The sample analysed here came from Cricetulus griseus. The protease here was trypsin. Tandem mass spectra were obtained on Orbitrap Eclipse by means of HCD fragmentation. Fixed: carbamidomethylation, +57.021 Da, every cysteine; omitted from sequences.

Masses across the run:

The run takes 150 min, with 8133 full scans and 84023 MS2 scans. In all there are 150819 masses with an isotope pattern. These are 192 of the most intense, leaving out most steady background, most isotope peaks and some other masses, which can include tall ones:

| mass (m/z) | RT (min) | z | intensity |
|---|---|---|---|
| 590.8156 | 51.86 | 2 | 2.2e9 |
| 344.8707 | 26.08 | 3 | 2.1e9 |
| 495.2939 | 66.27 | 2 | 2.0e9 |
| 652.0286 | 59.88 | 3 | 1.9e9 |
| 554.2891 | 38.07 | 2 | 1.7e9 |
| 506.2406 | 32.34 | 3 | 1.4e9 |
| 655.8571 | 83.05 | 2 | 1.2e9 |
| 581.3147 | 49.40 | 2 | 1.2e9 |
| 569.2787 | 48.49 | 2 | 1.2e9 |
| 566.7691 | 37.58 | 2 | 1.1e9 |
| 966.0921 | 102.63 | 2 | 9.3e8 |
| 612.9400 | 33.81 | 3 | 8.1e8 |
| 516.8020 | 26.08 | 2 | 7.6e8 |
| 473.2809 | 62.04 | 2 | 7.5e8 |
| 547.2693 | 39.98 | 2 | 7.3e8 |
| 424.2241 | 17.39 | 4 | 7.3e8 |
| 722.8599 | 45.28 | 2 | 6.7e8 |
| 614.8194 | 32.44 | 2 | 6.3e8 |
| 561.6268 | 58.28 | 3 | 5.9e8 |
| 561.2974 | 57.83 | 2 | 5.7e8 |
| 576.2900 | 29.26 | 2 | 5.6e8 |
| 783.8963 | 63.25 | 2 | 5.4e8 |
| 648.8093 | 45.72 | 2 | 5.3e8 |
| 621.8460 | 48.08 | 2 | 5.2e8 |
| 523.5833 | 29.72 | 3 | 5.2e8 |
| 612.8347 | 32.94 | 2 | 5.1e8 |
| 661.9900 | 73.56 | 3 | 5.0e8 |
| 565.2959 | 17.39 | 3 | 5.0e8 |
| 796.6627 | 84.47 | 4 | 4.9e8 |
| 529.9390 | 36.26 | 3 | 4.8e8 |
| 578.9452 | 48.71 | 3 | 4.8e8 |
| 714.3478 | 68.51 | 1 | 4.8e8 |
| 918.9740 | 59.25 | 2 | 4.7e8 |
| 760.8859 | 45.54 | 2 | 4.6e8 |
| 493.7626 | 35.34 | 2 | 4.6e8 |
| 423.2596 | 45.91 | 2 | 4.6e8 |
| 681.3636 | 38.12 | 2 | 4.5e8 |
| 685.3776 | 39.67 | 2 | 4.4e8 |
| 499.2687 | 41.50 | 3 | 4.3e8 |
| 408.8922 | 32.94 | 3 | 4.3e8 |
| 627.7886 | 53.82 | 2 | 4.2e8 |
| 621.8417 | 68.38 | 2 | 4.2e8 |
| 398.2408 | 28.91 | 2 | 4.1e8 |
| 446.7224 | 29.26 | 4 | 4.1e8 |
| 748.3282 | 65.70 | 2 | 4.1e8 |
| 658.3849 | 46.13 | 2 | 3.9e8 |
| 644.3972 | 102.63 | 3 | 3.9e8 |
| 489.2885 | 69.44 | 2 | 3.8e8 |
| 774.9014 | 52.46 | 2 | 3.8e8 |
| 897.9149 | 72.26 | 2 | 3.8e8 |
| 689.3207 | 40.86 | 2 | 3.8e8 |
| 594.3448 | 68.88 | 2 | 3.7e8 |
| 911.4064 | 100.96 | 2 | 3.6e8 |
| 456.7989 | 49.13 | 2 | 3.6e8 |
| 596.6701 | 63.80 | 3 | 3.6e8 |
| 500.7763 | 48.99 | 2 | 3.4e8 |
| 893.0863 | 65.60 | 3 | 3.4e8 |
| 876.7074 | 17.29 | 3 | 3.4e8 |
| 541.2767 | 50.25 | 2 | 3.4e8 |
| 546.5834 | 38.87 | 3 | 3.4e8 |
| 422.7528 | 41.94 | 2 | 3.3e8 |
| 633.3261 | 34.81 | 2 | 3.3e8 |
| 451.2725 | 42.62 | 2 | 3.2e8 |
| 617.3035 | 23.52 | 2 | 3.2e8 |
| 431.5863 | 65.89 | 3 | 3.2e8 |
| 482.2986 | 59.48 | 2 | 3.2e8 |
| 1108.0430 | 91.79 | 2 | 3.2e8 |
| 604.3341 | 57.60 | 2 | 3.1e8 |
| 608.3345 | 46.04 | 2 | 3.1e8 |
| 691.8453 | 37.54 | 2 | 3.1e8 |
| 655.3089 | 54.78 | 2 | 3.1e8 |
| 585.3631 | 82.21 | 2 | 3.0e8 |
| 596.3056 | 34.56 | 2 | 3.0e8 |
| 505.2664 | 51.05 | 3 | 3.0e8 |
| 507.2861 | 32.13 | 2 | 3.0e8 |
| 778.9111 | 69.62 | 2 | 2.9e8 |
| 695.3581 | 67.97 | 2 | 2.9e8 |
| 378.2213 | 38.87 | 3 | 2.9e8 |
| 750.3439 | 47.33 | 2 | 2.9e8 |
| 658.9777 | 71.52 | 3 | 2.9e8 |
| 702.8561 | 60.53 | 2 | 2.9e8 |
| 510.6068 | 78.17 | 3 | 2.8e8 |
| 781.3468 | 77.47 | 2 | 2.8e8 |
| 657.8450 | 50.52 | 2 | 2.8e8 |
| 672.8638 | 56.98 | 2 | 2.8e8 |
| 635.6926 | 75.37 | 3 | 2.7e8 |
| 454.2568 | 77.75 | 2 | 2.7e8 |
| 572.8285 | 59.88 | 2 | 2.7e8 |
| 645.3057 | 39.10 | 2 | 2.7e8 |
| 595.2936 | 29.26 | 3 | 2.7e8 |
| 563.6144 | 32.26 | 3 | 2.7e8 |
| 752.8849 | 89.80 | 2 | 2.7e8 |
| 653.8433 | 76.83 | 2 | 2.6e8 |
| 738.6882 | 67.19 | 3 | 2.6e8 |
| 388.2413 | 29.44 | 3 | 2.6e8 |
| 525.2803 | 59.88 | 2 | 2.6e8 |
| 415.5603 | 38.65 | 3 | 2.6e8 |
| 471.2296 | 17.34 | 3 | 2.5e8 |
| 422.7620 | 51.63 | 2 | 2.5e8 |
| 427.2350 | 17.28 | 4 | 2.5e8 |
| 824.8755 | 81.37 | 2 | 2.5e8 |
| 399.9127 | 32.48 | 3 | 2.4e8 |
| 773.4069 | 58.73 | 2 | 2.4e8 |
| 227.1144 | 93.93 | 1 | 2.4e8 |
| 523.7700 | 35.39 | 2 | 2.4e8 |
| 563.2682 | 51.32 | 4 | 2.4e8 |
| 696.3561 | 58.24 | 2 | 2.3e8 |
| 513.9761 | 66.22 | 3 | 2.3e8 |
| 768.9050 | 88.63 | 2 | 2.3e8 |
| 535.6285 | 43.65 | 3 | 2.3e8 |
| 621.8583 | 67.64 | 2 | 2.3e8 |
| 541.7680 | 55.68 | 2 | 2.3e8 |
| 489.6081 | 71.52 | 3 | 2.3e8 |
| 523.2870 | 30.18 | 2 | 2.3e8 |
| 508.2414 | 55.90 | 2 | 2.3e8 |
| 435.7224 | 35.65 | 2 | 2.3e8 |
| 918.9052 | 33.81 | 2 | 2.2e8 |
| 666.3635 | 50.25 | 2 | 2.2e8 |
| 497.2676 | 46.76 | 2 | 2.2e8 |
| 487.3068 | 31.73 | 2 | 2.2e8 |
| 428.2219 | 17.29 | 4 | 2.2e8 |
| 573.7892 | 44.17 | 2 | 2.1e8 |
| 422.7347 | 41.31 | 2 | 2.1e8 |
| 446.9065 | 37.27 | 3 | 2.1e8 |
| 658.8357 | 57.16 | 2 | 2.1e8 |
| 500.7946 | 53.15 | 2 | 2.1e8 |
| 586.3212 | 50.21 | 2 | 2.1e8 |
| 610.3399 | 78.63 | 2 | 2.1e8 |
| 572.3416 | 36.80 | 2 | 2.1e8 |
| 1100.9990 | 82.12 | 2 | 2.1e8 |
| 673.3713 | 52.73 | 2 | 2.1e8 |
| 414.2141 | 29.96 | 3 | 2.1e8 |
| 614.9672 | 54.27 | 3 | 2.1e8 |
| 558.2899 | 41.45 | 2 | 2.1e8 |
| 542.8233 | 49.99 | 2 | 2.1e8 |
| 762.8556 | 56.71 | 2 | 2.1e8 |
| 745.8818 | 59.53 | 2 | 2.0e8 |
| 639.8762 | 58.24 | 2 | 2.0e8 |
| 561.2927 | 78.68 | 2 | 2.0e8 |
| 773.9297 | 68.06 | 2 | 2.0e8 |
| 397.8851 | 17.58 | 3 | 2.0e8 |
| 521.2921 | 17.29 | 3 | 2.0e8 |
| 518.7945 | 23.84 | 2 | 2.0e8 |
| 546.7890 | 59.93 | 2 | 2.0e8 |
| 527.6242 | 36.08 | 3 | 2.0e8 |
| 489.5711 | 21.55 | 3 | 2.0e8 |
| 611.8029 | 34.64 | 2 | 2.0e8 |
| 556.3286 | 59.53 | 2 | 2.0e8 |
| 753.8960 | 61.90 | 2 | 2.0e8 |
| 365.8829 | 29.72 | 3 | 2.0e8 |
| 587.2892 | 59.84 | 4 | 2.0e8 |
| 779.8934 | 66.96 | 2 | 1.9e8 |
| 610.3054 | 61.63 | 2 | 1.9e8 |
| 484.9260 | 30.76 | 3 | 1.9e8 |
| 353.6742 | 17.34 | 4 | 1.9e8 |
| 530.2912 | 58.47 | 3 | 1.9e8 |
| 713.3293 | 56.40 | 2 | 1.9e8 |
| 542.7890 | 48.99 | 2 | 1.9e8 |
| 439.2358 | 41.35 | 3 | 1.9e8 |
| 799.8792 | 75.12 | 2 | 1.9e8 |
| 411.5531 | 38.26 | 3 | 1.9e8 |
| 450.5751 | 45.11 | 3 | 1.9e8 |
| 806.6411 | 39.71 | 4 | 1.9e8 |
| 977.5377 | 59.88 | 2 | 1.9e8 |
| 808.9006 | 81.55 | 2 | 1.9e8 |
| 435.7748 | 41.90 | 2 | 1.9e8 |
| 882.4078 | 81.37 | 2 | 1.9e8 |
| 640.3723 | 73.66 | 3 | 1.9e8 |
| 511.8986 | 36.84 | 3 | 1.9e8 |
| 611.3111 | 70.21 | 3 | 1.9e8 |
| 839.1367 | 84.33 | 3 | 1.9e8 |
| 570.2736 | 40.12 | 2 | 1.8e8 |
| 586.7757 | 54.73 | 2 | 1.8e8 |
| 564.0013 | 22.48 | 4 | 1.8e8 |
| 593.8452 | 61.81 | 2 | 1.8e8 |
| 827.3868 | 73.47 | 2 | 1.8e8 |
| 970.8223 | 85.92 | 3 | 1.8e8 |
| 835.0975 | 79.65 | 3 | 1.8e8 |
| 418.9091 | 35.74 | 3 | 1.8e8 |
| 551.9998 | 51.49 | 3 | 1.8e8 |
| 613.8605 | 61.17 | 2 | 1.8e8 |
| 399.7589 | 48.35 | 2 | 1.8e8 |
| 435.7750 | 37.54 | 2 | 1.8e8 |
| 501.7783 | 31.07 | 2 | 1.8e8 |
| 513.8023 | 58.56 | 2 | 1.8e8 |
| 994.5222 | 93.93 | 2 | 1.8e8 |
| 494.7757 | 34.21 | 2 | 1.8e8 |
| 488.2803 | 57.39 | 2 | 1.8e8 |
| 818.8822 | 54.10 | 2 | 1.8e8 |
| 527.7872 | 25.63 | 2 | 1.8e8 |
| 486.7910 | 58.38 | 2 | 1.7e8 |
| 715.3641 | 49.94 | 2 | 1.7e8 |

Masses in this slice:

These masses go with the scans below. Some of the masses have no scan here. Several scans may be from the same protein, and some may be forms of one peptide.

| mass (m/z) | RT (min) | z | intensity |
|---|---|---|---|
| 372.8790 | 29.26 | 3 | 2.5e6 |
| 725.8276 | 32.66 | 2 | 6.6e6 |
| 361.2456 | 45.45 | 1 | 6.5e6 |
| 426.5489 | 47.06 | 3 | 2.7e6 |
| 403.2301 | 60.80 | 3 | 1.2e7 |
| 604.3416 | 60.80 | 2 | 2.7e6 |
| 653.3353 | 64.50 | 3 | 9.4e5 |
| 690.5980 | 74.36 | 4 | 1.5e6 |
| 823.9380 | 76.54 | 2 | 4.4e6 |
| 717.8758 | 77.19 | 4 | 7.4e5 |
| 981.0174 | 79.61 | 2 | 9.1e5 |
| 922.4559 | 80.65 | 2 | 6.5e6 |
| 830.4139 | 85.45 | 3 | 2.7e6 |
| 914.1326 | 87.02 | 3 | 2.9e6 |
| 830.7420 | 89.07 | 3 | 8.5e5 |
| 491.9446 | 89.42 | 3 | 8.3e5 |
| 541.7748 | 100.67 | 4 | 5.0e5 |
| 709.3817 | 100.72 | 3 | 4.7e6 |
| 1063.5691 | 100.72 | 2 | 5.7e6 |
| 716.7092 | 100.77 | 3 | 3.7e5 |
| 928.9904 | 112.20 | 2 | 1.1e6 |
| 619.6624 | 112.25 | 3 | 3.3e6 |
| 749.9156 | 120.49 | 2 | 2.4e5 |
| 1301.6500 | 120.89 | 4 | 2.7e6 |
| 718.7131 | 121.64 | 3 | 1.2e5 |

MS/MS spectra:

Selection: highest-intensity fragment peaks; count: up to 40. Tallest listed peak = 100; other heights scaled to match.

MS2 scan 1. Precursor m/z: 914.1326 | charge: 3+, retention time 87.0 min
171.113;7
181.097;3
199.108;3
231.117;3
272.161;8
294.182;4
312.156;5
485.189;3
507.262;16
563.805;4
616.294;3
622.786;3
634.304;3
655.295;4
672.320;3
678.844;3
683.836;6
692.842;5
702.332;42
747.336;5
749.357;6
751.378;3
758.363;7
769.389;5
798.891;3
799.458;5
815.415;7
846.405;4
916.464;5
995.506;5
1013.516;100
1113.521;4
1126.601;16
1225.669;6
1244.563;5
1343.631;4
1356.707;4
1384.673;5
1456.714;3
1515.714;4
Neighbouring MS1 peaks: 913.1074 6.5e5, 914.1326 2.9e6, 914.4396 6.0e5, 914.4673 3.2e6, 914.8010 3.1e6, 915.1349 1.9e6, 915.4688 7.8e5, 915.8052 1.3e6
Match: VATPVDWKEGDSVMVLPTIPEEEAK
Reliability: 90%
Protein: Peroxiredoxin-6 (Prdx6, A0A8C2LBB3)
Assigned peaks: 171.113 b2; 181.097 internal-TP-H2O; 199.108 internal-TP; 231.117 internal-VM; 272.161 b3; 312.156 internal-PVD; 485.189 internal-PEEE; 507.262 y9²⁺; 563.805 y10²⁺; 634.304 b12-H2O²⁺; 683.836 b13-H2O²⁺; 692.842 b13²⁺; 702.332 y6; 749.357 b14-H2O²⁺; 751.378 b7-H2O; 758.363 b14²⁺; 769.389 b7; 798.891 b15-H2O²⁺; 815.415 y7; 916.464 y8; 995.506 y9-H2O; 1013.516 y9; 1126.601 y10; 1225.669 y11; 1356.707 y12; 1384.673 b13; 1515.714 b14

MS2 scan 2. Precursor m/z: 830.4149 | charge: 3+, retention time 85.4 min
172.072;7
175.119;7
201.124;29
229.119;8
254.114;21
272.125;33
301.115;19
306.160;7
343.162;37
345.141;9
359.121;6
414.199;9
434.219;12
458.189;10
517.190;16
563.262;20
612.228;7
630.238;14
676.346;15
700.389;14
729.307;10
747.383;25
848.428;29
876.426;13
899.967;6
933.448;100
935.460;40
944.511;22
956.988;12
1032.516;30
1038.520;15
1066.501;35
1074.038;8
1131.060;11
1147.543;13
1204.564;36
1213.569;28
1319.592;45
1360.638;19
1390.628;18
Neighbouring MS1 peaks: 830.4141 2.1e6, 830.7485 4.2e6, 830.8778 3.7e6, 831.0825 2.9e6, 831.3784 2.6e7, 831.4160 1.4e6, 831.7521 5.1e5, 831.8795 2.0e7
Match: DINAYNGDEPTNKLPFPIIDDK
Reliability: 90%
Protein: Peroxiredoxin-6 (Prdx6, A0A8C2LBB3)
Assigned peaks: 201.124 a2; 229.119 b2; 343.162 b3; 414.199 b4; 700.389 y6; 899.967 y16²⁺; 944.511 y8; 956.988 y17²⁺; 1038.520 y18²⁺; 1074.038 y19²⁺; 1131.060 y20²⁺

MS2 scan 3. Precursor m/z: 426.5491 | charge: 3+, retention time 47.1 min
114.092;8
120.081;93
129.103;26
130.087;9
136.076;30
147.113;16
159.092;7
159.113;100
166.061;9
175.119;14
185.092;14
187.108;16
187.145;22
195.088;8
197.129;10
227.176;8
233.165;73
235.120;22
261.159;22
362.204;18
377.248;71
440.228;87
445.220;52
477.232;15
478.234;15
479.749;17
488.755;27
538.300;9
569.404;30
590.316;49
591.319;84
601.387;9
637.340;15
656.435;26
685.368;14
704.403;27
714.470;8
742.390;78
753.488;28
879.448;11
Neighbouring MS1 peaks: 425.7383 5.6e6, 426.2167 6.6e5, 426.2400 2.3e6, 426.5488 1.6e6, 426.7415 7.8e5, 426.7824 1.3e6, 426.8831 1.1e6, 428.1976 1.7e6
Match: unknown

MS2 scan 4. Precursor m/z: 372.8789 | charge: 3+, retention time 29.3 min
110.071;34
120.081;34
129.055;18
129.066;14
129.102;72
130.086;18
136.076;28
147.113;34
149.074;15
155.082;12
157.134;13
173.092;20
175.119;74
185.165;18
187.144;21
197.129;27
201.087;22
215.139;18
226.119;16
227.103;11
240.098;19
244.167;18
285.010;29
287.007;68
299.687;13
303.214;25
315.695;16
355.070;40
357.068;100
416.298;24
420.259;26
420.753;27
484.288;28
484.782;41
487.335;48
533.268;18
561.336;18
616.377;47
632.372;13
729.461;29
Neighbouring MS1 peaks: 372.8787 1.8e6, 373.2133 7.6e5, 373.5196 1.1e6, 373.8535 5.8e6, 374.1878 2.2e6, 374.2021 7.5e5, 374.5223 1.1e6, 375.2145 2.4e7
Match: MQQLEALKR
Reliability: 99%
Protein: Aldehyde dehydrogenase (LOC100757658, A0A9J7GDZ1)
Assigned peaks: 175.119 y1; 299.687 y5-H2O²⁺; 303.214 y2; 416.298 y3; 420.259 y7-H2O²⁺; 420.753 y7-NH3²⁺; 484.288 y8-H2O²⁺; 484.782 y8-NH3²⁺; 487.335 y4; 616.377 y5; 729.461 y6

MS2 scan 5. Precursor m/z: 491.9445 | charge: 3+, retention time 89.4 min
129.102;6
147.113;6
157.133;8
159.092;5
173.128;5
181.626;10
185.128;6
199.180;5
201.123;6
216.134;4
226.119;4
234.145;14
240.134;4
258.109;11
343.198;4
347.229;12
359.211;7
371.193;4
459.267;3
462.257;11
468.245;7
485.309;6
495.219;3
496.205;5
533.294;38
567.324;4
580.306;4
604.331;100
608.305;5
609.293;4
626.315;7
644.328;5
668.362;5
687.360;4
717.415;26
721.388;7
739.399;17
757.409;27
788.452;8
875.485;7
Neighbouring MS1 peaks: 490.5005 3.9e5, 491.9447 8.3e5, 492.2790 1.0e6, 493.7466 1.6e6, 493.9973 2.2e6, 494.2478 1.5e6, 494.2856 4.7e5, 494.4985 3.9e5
Match: EKDILSAIAADLSK
Reliability: 99%
Protein: Aldehyde dehydrogenase (LOC100757658, A0A9J7GDZ1)
Assigned peaks: 129.102 y1-H2O; 147.113 y1; 157.133 internal-AI-CO; 173.128 internal-LS-CO; 185.128 internal-AI; 201.123 internal-LS; 216.134 y2-H2O; 234.145 y2; 240.134 b2-H2O; 258.109 internal-AAD; 343.198 internal-SAIA; 347.229 y3; 359.211 y7²⁺; 371.193 internal-IAAD; 462.257 y4; 468.245 b4-H2O; 533.294 y5; 604.331 y6; 668.362 b6-H2O; 717.415 y7; 739.399 b7-H2O; 757.409 b7; 788.452 y8; 875.485 y9

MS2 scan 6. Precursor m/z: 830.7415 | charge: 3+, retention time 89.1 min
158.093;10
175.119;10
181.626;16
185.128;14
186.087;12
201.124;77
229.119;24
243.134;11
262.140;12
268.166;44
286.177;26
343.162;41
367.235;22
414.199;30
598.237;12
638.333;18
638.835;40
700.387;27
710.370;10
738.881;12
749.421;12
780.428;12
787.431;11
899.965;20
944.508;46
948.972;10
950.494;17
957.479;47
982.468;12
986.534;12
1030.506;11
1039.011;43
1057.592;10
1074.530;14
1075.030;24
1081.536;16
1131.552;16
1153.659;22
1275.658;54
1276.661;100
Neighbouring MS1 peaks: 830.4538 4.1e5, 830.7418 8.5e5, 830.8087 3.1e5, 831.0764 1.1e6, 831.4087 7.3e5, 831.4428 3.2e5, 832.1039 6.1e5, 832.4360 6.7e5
Against scan 2, this peptide measures about 0.98 Da heavier. The peaks in common include that scan's b2, b3, b4, y6, y8 and y16²⁺. Moved by the same mass, divided by the ion's charge: that scan's y17²⁺ to 957.479, y18²⁺ to 1039.011, y19²⁺ to 1074.530, y20²⁺ to 1131.552.
Match: DINAYN(+0.98)GDEPTNKLPFPIIDDK
Reliability: 90%
Protein: Peroxiredoxin-6 (Prdx6, A0A8C2LBB3)
Assigned peaks: 158.093 internal-NA-CO; 186.087 internal-NA; 201.124 a2; 229.119 b2; 262.140 y2; 343.162 b3; 414.199 b4; 700.387 y6; 749.421 y13²⁺; 899.965 y16²⁺; 944.508 y8; 948.972 y17-NH3²⁺; 957.479 y17²⁺; 1030.506 y18-NH3²⁺; 1039.011 y18²⁺; 1057.592 y9; 1074.530 y19²⁺; 1075.030 y19²⁺ 13C; 1131.552 y20²⁺

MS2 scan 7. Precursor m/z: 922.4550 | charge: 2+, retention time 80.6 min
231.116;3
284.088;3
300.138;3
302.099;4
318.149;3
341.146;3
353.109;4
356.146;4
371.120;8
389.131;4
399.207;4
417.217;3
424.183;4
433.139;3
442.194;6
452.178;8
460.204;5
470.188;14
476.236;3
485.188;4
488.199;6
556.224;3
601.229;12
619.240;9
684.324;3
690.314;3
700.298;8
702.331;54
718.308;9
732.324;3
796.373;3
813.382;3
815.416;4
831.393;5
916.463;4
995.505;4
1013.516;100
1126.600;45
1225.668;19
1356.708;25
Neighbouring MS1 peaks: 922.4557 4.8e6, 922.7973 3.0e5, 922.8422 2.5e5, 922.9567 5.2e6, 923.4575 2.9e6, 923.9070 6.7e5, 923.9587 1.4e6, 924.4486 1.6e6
Relative to scan 1, the neutral mass is about 896.48 Da lighter. Shared peaks include scan 1's y6, y7, y8, y9, y10, y11 and y12. Shifted by that mass: scan 1's b13 to 488.199 (b5 here), b14 to 619.240 (b6 here).
Match: EGDSVMVLPTIPEEEAK
Reliability: 99%
Protein: Peroxiredoxin-6 (Prdx6, A0A8C2LBB3)
Assigned peaks: 231.116 internal-VM; 284.088 b3-H2O; 300.138 internal-SVM-H2O; 302.099 b3; 318.149 internal-SVM; 356.146 internal-PEE; 371.120 b4-H2O; 389.131 b4; 417.217 internal-SVMV; 460.204 a5; 470.188 b5-H2O; 476.236 y4; 485.188 internal-PEEE; 488.199 b5; 556.224 internal-PEEEA; 601.229 b6-H2O; 619.240 b6; 684.324 y6-H2O; 690.314 a7; 700.298 b7-H2O; 702.331 y6; 718.308 b7; 813.382 b8-H2O; 815.416 y7; 831.393 b8; 916.463 y8; 995.505 y9-H2O; 1013.516 y9; 1126.600 y10; 1225.668 y11; 1356.708 y12

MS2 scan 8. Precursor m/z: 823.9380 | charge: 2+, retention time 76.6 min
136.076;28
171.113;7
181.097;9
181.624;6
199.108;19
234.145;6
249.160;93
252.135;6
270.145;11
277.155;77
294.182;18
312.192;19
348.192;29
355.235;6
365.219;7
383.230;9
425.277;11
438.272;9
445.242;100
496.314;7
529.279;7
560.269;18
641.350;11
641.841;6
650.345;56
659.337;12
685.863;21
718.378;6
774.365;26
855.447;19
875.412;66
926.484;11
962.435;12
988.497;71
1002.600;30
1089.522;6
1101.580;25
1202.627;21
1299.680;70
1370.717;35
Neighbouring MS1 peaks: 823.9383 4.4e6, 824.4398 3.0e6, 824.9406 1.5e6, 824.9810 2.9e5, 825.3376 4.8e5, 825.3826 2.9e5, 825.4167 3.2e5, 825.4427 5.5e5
Match: YIAPTILTDVDPNSK
Reliability: 99%
Protein: Aldehyde dehydrogenase (LOC100757658, A0A9J7GDZ1)
Assigned peaks: 136.076 Y immonium; 171.113 internal-PT-CO; 181.097 internal-PT-H2O; 199.108 internal-PT; 234.145 y2; 249.160 a2; 252.135 internal-APT-H2O; 270.145 internal-APT; 277.155 b2; 294.182 internal-PTI-H2O; 312.192 internal-PTI; 348.192 b3; 383.230 internal-IAPT; 425.277 internal-PTIL; 445.242 b4; 560.269 y5; 641.350 internal-PTILTD; 650.345 y12²⁺; 659.337 y6; 685.863 y13²⁺; 774.365 y7; 875.412 y8; 988.497 y9; 1101.580 y10; 1202.627 b11; 1299.680 b12; 1370.717 y13

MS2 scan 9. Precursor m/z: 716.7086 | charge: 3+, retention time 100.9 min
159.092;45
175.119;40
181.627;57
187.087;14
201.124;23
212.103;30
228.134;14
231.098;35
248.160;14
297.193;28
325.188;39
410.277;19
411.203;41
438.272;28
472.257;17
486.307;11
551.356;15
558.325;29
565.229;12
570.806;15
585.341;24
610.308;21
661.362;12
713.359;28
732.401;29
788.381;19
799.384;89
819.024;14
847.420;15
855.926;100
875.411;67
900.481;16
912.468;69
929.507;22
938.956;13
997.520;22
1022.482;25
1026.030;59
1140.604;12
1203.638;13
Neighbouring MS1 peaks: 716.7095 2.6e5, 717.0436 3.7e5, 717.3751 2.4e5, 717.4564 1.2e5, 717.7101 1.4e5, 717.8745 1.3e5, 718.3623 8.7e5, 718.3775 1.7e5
Match: PGGLLLGDLAPNFEANTTIGR + a sodium ion in place of a proton (+21.982 Da) (site open)
Reliability: 90%
Protein: Peroxiredoxin-6 (Prdx6, A0A8C2LBB3)
Assigned peaks: 175.119 y1; 212.103 b3; 228.134 internal-GGL; 297.193 a4; 325.188 b4; 410.277 a5; 438.272 b5; 551.356 b6; 610.308 y11²⁺; 661.362 y6; 732.401 y7; 799.384 y15²⁺; 847.420 y16-NH3²⁺; 855.926 y16²⁺; 912.468 y17²⁺; 929.507 b10; 997.520 y19²⁺; 1026.030 y20²⁺; 1140.604 b12

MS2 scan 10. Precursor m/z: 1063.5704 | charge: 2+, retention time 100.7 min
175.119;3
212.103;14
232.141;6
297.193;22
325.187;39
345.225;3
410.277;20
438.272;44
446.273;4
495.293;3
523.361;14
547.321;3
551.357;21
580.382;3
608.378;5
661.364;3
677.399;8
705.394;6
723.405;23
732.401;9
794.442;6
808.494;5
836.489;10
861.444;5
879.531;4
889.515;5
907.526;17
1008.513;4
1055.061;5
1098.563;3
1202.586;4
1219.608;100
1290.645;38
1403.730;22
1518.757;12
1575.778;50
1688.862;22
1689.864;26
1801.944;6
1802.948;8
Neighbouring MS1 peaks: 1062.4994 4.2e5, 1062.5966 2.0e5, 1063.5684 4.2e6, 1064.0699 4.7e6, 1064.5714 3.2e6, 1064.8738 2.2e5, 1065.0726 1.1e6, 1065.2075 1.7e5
Compared with scan 9, this peptide measures about 21.98 Da lighter. Recurring here: scan 9's b3, b4, b5, b6, y1, y6 and y7. Shifted by that mass: that scan's b10 to 907.526.
Match: PGGLLLGDLAPNFEANTTIGR
Reliability: 99%
Protein: Peroxiredoxin-6 (Prdx6, A0A8C2LBB3)
Assigned peaks: 175.119 y1; 212.103 b3; 232.141 y2; 297.193 a4; 325.187 b4; 345.225 y3; 410.277 a5; 438.272 b5; 446.273 y4; 523.361 a6; 547.321 y5; 551.357 b6; 580.382 a7; 608.378 b7; 661.364 y6; 705.394 b8-H2O; 723.405 b8; 732.401 y7; 808.494 a9; 836.489 b9; 861.444 y8; 879.531 a10; 889.515 b10-H2O; 907.526 b10; 1008.513 y9; 1055.061 precursor-NH3²⁺; 1202.586 y11-NH3; 1219.608 y11; 1290.645 y12; 1403.730 y13; 1518.757 y14; 1575.778 y15; 1688.862 y16; 1689.864 y16 13C; 1801.944 y17; 1802.948 y17 13C

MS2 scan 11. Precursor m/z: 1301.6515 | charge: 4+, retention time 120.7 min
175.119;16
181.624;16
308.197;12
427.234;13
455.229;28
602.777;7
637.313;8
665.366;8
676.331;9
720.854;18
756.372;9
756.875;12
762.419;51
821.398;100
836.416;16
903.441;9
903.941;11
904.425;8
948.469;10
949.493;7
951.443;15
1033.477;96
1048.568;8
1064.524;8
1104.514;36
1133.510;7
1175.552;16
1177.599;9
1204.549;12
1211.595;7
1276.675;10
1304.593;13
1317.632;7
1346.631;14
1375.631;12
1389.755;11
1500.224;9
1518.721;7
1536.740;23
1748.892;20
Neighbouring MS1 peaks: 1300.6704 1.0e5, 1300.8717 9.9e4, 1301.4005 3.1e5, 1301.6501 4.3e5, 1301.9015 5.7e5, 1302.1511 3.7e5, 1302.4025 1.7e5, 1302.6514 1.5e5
Match: unassigned

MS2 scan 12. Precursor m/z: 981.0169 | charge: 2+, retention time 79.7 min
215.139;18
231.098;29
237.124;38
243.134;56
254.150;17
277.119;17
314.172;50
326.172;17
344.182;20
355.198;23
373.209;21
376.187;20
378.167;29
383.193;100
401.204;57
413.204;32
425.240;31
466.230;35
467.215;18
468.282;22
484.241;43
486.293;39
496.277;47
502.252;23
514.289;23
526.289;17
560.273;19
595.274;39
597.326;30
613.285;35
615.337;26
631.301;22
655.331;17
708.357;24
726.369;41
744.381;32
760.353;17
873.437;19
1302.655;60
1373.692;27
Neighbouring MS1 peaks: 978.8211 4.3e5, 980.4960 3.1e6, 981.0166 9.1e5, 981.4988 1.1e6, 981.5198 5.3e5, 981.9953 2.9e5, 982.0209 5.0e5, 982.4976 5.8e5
Match: EFVVIAPAAQSDAVLSESK
Reliability: 60%
Competing matches: ALFGGNGVLETPRSTATGGR (prob. 10%); something unlisted (prob. 30%)
The evidence is split between these peptides.
Protein: Rab3 GTPase-activating protein catalytic subunit (Rab3gap1, A0A8C2QMQ4), if the peptide is right
Assigned peaks, taking the likeliest candidate: 277.119 b2; 376.187 b3; 1302.655 y13; 1373.692 y14

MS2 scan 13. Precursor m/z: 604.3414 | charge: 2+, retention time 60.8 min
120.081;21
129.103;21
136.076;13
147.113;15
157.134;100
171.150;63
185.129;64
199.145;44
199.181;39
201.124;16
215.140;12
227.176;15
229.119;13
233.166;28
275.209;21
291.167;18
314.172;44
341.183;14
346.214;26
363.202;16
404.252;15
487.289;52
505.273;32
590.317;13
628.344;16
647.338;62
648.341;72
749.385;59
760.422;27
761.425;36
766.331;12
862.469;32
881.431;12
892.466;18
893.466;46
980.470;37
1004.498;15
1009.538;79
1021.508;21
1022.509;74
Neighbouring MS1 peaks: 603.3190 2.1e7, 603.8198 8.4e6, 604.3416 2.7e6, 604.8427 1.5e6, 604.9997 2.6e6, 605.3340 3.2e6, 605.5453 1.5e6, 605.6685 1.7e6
Match: VVFIFDPDKK
Reliability: 99%
Protein: Peroxiredoxin-6 (Prdx6, A0A8C2LBB3)
Assigned peaks: 120.081 F immonium; 129.103 y1-H2O; 147.113 y1; 171.150 a2; 199.145 b2; 275.209 y2; 341.183 internal-PDK; 346.214 b3; 487.289 y4; 505.273 y8²⁺; 749.385 y6; 862.469 y7; 1009.538 y8
Probably mixed in: AIEMLGGELGSK [z=2] - 185.129 b2; 291.167 y3; 314.172 b3; 404.252 y4; 590.317 y6; 647.338 y7; 760.422 y8

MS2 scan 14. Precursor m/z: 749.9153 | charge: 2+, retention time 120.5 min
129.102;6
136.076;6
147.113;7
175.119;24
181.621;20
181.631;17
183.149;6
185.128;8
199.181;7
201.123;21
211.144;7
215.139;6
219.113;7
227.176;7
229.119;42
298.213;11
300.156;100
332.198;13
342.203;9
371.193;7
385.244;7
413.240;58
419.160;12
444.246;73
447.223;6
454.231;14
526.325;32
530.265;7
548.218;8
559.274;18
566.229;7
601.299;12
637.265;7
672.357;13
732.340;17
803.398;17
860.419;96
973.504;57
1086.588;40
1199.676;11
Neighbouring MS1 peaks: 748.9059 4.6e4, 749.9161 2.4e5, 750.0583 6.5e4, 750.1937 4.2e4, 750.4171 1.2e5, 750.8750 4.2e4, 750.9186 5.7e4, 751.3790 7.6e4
Match: DLAILLGMLDPAEK
Reliability: 99%
Protein: Peroxiredoxin-6 (Prdx6, A0A8C2LBB3)
Assigned peaks: 129.102 y1-H2O; 147.113 y1; 185.128 internal-LA; 199.181 internal-IL-CO; 201.123 a2; 227.176 internal-IL; 229.119 b2; 298.213 internal-LAI; 300.156 b3; 385.244 a4; 413.240 b4; 444.246 y4; 526.325 b5; 559.274 y5; 672.357 y6; 803.398 y7; 860.419 y8; 973.504 y9; 1086.588 y10; 1199.676 y11

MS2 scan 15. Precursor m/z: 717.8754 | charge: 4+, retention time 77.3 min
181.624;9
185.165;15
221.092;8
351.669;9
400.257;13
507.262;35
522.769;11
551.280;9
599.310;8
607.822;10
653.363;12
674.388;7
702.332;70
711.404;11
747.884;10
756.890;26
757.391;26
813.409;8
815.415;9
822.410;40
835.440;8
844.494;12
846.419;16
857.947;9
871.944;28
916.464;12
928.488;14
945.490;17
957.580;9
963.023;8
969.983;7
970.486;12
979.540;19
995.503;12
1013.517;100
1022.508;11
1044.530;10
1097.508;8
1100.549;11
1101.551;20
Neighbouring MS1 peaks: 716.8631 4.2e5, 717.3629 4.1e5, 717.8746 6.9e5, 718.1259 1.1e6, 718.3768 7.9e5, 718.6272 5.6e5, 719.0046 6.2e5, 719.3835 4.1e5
Against scan 1, this peptide measures about 128.10 Da heavier. The peaks in common include that scan's y6, y7, y8, y9 and y9²⁺. Moved by the same mass, divided by the ion's charge: scan 1's b3 to 400.257 (b4 here), b13²⁺ to 756.890 (b14²⁺ here), b14²⁺ to 822.410 (b15²⁺ here).
Match: KVATPVDWKEGDSVMVLPTIPEEEAK
Reliability: 90%
Protein: Peroxiredoxin-6 (Prdx6, A0A8C2LBB3)
Assigned peaks: 351.669 y6²⁺; 400.257 b4; 507.262 y9²⁺; 702.332 y6; 711.404 b7; 747.884 b14-H2O²⁺; 756.890 b14²⁺; 757.391 b14²⁺ 13C; 813.409 b15-H2O²⁺; 815.415 y7; 822.410 b15²⁺; 871.944 b16²⁺; 916.464 y8; 928.488 b17²⁺; 995.503 y9-H2O; 1013.517 y9

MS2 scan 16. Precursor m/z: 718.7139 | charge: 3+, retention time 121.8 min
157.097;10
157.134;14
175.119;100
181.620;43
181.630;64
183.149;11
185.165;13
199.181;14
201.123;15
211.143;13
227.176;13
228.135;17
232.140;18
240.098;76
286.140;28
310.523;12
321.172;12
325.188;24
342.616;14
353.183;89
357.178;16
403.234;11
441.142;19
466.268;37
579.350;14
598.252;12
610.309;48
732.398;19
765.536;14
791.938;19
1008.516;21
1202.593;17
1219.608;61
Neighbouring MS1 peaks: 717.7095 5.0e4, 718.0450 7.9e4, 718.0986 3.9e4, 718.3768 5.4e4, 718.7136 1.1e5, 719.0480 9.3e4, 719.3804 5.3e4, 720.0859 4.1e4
Match: (+27.99)-PGGLLLGDLAPNFEANTTIGR
Reliability: 40%
Competing matches: something unlisted (prob. 60%)
Protein: Peroxiredoxin-6 (Prdx6, A0A8C2LBB3), if the peptide is right
Assigned peaks: 175.119 y1; 199.181 internal-LL-CO; 227.176 internal-LL; 228.135 internal-GGL; 232.140 y2; 240.098 b3; 286.140 internal-LGD; 325.188 a4; 353.183 b4; 357.178 internal-GDLA; 466.268 b5; 579.350 b6; 610.309 y11²⁺; 732.398 y7; 1008.516 y9; 1202.593 y11-NH3; 1219.608 y11

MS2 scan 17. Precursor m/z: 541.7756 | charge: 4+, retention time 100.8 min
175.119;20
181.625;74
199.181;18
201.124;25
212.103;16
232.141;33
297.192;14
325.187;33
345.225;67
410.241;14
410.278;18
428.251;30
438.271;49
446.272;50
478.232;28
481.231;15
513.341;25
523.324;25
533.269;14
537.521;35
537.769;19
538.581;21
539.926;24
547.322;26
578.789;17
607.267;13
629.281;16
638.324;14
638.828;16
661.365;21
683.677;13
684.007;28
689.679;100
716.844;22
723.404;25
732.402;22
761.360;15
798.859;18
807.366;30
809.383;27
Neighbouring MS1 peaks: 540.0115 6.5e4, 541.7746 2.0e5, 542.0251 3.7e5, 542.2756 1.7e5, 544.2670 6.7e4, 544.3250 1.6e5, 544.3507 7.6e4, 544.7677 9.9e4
Relative to scan 10, the neutral mass is about 37.95 Da heavier. The peaks in common include scan 10's b8, y1, y2, y3, y4, y5, y6 and y7.
Match: PGGLLLGDLAPNFEANTTIGR + a calcium ion in place of two protons (+37.947 Da) (site open)
Reliability: 90%
Protein: Peroxiredoxin-6 (Prdx6, A0A8C2LBB3)
Assigned peaks: 175.119 y1; 212.103 b3; 232.141 y2; 297.192 a4; 325.187 b4; 345.225 y3; 410.278 a5; 438.271 b5; 446.272 y4; 537.521 precursor-NH3⁴⁺; 537.769 precursor-NH3⁴⁺ 13C; 547.322 y5; 629.281 y11²⁺; 661.365 y6; 723.404 b8; 732.402 y7; 798.859 y15-NH3²⁺; 807.366 y15²⁺

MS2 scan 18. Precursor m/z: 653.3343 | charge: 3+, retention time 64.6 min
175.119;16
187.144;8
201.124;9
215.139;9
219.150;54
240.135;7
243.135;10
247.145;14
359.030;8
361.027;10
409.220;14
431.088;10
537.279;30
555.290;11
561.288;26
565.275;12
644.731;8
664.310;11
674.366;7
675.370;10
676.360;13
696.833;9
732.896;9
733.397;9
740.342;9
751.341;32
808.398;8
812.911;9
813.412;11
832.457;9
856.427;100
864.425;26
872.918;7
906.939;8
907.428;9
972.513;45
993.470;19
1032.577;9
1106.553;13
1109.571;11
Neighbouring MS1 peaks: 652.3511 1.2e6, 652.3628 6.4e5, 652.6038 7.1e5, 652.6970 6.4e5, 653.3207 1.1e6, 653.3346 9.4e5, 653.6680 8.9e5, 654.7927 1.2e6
Match: FVSCLLEHPEVSVTGAGR
Reliability: 90%
Protein: Rab3 GTPase-activating protein catalytic subunit (Rab3gap1, A0A8C2QMQ4)
Assigned peaks: 175.119 y1; 201.124 internal-VT; 215.139 internal-LE-CO; 219.150 a2; 243.135 internal-LE; 247.145 b2; 555.290 y11²⁺; 732.896 y14²⁺; 733.397 y14²⁺ 13C; 812.911 y15²⁺; 813.412 y15²⁺ 13C; 856.427 y16²⁺; 972.513 y10; 1109.571 y11

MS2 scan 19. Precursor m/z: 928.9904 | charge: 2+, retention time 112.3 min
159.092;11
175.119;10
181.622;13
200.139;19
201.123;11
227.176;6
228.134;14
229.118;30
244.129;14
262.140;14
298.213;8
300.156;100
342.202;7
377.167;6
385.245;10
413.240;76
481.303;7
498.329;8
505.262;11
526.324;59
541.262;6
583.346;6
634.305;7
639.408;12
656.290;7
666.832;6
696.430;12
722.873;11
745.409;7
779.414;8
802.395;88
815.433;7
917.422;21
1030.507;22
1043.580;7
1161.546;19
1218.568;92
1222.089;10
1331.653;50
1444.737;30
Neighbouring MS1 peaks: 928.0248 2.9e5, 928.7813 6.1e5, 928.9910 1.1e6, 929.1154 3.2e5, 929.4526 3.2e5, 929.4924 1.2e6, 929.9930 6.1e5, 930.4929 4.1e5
Compared with scan 14, this peptide measures about 358.15 Da heavier. Recurring here: scan 14's b2, b3, b4 and b5. Moved by the same mass: that scan's y1 to 505.262 (y4 here), y4 to 802.395 (y7 here), y5 to 917.422 (y8 here), y6 to 1030.507 (y9 here), y7 to 1161.546 (y10 here).
Match: DLAILLGMLDPAEKDDK
Reliability: 99%
Protein: Peroxiredoxin-6 (Prdx6, A0A8C2LBB3)
Assigned peaks: 201.123 a2; 227.176 internal-IL; 229.118 b2; 244.129 y2-H2O; 262.140 y2; 298.213 internal-LAI; 300.156 b3; 377.167 y3; 385.245 a4; 413.240 b4; 498.329 a5; 505.262 y4; 526.324 b5; 541.262 internal-PAEKD; 634.305 y5; 639.408 b6; 656.290 internal-PAEKDD; 696.430 b7; 722.873 y13²⁺; 779.414 y14²⁺; 802.395 y7; 917.422 y8; 1030.507 y9; 1161.546 y10; 1218.568 y11; 1331.653 y12; 1444.737 y13

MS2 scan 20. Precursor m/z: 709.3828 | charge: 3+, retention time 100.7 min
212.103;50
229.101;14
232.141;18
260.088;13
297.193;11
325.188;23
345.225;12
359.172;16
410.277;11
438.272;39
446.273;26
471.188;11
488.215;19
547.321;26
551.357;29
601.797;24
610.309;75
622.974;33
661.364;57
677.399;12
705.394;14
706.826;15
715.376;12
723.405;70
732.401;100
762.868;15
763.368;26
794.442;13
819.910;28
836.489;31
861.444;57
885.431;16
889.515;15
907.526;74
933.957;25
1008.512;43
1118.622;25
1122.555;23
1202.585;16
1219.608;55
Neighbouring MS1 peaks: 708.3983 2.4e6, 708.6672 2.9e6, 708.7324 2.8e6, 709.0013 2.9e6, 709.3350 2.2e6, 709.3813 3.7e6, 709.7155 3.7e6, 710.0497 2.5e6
The same neutral mass as scan 10, at another charge and at about the same time. Recurring here: scan 10's y3, y4, y5, y6, y7, y8, y9 and y11.
Match: PGGLLLGDLAPNFEANTTIGR
Reliability: 99%
Protein: Peroxiredoxin-6 (Prdx6, A0A8C2LBB3)
Assigned peaks: 212.103 b3; 232.141 y2; 297.193 a4; 325.188 b4; 345.225 y3; 359.172 internal-PNF; 410.277 a5; 438.272 b5; 446.273 y4; 488.215 internal-PNFE; 547.321 y5; 551.357 b6; 601.797 y11-NH3²⁺; 610.309 y11²⁺; 661.364 y6; 705.394 b8-H2O; 715.376 y7-NH3; 723.405 b8; 732.401 y7; 836.489 b9; 861.444 y8; 889.515 b10-H2O; 907.526 b10; 1008.512 y9; 1118.622 b12; 1122.555 y10; 1202.585 y11-NH3; 1219.608 y11

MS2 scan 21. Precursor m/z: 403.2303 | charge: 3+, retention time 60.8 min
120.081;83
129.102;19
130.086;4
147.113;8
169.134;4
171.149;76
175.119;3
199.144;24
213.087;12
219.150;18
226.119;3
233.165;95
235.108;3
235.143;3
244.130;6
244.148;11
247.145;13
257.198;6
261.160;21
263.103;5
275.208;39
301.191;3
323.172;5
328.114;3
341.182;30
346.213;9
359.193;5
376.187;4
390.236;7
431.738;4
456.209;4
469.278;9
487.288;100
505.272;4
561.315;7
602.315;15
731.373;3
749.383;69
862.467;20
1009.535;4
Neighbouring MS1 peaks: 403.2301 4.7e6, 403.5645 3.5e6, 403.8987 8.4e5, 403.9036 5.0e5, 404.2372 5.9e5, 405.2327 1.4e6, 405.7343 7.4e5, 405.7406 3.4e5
The same neutral mass as scan 13, in a different charge state and at about the same time. The peaks in common include scan 13's b3, y1, y2, y4, y6, y7, y8 and y8²⁺.
Match: VVFIFDPDKK
Reliability: 99%
Protein: Peroxiredoxin-6 (Prdx6, A0A8C2LBB3)
Assigned peaks: 120.081 F immonium; 129.102 y1-H2O; 130.086 y1-NH3; 147.113 y1; 171.149 a2; 199.144 b2; 213.087 internal-DP; 219.150 internal-VF-CO; 233.165 internal-FI-CO; 235.108 internal-FD-CO; 235.143 y4-H2O²⁺; 244.130 internal-DK; 244.148 y4²⁺; 247.145 internal-VF; 257.198 y2-H2O; 261.160 internal-FI; 263.103 internal-FD; 275.208 y2; 328.114 internal-DPD; 341.182 internal-PDK; 346.213 b3; 376.187 internal-IFD; 390.236 y3; 431.738 y7²⁺; 456.209 internal-DPDK; 469.278 y4-H2O; 487.288 y4; 505.272 y8²⁺; 602.315 y5; 731.373 y6-H2O; 749.383 y6; 862.467 y7; 1009.535 y8

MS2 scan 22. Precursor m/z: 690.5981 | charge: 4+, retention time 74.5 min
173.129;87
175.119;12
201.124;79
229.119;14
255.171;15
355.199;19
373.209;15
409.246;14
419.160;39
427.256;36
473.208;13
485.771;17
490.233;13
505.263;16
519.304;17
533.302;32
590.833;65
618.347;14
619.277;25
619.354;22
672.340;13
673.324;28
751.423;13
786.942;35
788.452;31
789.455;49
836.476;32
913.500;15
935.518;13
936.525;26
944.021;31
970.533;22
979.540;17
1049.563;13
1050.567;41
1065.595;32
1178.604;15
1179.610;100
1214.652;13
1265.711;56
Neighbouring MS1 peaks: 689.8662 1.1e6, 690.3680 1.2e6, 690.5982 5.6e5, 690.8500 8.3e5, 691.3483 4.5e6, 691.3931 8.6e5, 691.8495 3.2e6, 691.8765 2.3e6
Relative to scan 2, this peptide measures about 270.14 Da heavier. Recurring here: that scan's b2. Moved by the same mass: that scan's y6 to 970.533 (y8 here), y8 to 1214.652 (y10 here).
Match: DINAYNGDEPTNKLPFPIIDDKNR
Reliability: 60%
Competing matches: something unlisted (prob. 40%)
Protein: Peroxiredoxin-6 (Prdx6, A0A8C2LBB3), if the peptide is right
Assigned peaks: 175.119 y1; 201.124 a2; 229.119 b2; 373.209 y9³⁺; 485.771 y8²⁺; 970.533 y8; 1214.652 y10
Probably mixed in: TVENFVALATGEK [z=2] - 505.263 y5; 618.347 y6; 788.452 y8; 935.518 y9; 1049.563 y10; 1178.604 y11

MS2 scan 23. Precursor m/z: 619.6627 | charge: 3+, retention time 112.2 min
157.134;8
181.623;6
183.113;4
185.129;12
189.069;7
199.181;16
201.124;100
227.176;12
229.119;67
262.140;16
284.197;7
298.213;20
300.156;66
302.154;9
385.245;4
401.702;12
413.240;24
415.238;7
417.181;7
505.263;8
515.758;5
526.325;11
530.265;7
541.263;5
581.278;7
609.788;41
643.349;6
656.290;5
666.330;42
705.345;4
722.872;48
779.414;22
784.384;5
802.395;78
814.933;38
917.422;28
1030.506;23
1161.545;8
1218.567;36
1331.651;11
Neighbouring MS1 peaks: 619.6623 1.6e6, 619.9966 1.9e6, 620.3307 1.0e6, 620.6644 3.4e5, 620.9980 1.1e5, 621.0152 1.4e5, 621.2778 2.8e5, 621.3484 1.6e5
Same neutral mass as scan 19, at another charge and at about the same time. Shared peaks include that scan's y7, y8, y9, y10, y11, y12, y13²⁺ and y14²⁺.
Match: DLAILLGMLDPAEKDDK
Reliability: 99%
Protein: Peroxiredoxin-6 (Prdx6, A0A8C2LBB3)
Assigned peaks: 157.134 internal-LA-CO; 185.129 internal-LA; 189.069 internal-GM; 199.181 internal-IL-CO; 201.124 a2; 227.176 internal-IL; 229.119 b2; 262.140 y2; 284.197 internal-LLG; 298.213 internal-LAI; 300.156 b3; 302.154 internal-LGM; 385.245 a4; 401.702 y7²⁺; 413.240 b4; 415.238 internal-LLGM; 417.181 internal-GMLD; 505.263 y4; 515.758 y9²⁺; 526.325 b5; 541.263 internal-PAEKD; 581.278 y10²⁺; 609.788 y11²⁺; 656.290 internal-PAEKDD; 666.330 y12²⁺; 705.345 y6; 722.872 y13²⁺; 779.414 y14²⁺; 784.384 y7-H2O; 802.395 y7; 814.933 y15²⁺; 917.422 y8; 1030.506 y9; 1161.545 y10; 1218.567 y11; 1331.651 y12

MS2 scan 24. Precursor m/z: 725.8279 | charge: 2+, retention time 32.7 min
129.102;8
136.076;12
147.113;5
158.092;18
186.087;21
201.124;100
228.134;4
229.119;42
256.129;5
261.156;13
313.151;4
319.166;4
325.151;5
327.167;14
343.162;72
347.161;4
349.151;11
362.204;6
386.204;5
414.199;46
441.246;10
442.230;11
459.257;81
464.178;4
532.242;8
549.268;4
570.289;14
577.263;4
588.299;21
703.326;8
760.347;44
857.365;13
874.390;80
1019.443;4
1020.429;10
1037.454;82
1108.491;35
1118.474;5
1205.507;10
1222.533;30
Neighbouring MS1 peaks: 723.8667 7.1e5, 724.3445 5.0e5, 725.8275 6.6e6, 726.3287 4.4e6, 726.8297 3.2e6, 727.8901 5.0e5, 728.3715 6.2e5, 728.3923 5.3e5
Against scan 2, the neutral mass is about 1038.58 Da lighter. The peaks in common include scan 2's b2, b3 and b4.
Match: DINAYNGDEPTNK
Reliability: 99%
Protein: Peroxiredoxin-6 (Prdx6, A0A8C2LBB3)
Assigned peaks: 129.102 y1-H2O; 136.076 Y immonium; 147.113 y1; 158.092 internal-NA-CO; 186.087 internal-NA; 201.124 a2; 228.134 internal-IN; 229.119 b2; 261.156 y2; 313.151 internal-PTN; 325.151 b3-H2O; 343.162 b3; 349.151 internal-NAY; 362.204 y3; 386.204 a4; 414.199 b4; 441.246 y4-H2O; 442.230 y4-NH3; 459.257 y4; 549.268 a5; 570.289 y5-H2O; 577.263 b5; 588.299 y5; 703.326 y6; 760.347 y7; 857.365 y8-NH3; 874.390 y8; 1019.443 y9-H2O; 1020.429 y9-NH3; 1037.454 y9; 1108.491 y10; 1205.507 y11-NH3; 1222.533 y11

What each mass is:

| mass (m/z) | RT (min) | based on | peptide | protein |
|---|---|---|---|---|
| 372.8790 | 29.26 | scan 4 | MQQLEALKR | Aldehyde dehydrogenase (A0A9J7GDZ1) |
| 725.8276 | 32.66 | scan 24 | DINAYNGDEPTNK | Prdx6 |
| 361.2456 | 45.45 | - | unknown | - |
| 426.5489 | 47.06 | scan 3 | unknown | - |
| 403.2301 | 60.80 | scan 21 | VVFIFDPDKK | Prdx6 |
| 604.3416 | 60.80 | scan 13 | VVFIFDPDKK | Prdx6 |
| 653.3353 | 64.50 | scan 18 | FVSCLLEHPEVSVTGAGR | Rab3gap1 |
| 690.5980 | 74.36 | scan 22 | DINAYNGDEPTNKLPFPIIDDKNR (uncertain) | Prdx6, if the peptide is right |
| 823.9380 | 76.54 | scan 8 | YIAPTILTDVDPNSK | Aldehyde dehydrogenase (A0A9J7GDZ1) |
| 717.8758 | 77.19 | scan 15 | KVATPVDWKEGDSVMVLPTIPEEEAK | Prdx6 |
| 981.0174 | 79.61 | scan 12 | EFVVIAPAAQSDAVLSESK (uncertain) | Rab3gap1, if the peptide is right |
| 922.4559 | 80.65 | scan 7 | EGDSVMVLPTIPEEEAK | Prdx6 |
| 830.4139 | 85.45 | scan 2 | DINAYNGDEPTNKLPFPIIDDK | Prdx6 |
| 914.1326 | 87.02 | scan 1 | VATPVDWKEGDSVMVLPTIPEEEAK | Prdx6 |
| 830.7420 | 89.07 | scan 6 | DINAYN(+0.98)GDEPTNKLPFPIIDDK | Prdx6 |
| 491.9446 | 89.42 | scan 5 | EKDILSAIAADLSK | Aldehyde dehydrogenase (A0A9J7GDZ1) |
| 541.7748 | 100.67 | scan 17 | PGGLLLGDLAPNFEANTTIGR, carrying a calcium ion in place of two protons (+37.947 Da) at an undetermined site | Prdx6 |
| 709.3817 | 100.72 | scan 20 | PGGLLLGDLAPNFEANTTIGR | Prdx6 |
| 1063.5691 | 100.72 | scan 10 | PGGLLLGDLAPNFEANTTIGR | Prdx6 |
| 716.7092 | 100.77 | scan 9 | PGGLLLGDLAPNFEANTTIGR with a sodium ion in place of a proton (+21.982 Da); the site is not settled | Prdx6 |
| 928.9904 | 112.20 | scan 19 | DLAILLGMLDPAEKDDK | Prdx6 |
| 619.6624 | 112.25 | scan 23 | DLAILLGMLDPAEKDDK | Prdx6 |
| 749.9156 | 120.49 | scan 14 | DLAILLGMLDPAEK | Prdx6 |
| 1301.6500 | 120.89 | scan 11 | unknown | - |
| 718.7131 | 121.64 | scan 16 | (+27.99)-PGGLLLGDLAPNFEANTTIGR (only a guess) | Prdx6, if the peptide is right |

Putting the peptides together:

- Scans 1, 2, 6, 7, 9, 10, 13, 14, 15, 17, 19, 20, 21, 23 and 24: 9 peptides of Peroxiredoxin-6 (Prdx6, A0A8C2LBB3). These scans cover residues 2-22, 85-106, 109-125, 133-142 and 174-199 of its 224 residues. Scans 16 and 22 may belong here too.
- Scans 4, 5 and 8: 3 peptides of Aldehyde dehydrogenase (LOC100757658, A0A9J7GDZ1). These scans cover residues 24-32, 38-51 and 312-326 of its 508 residues.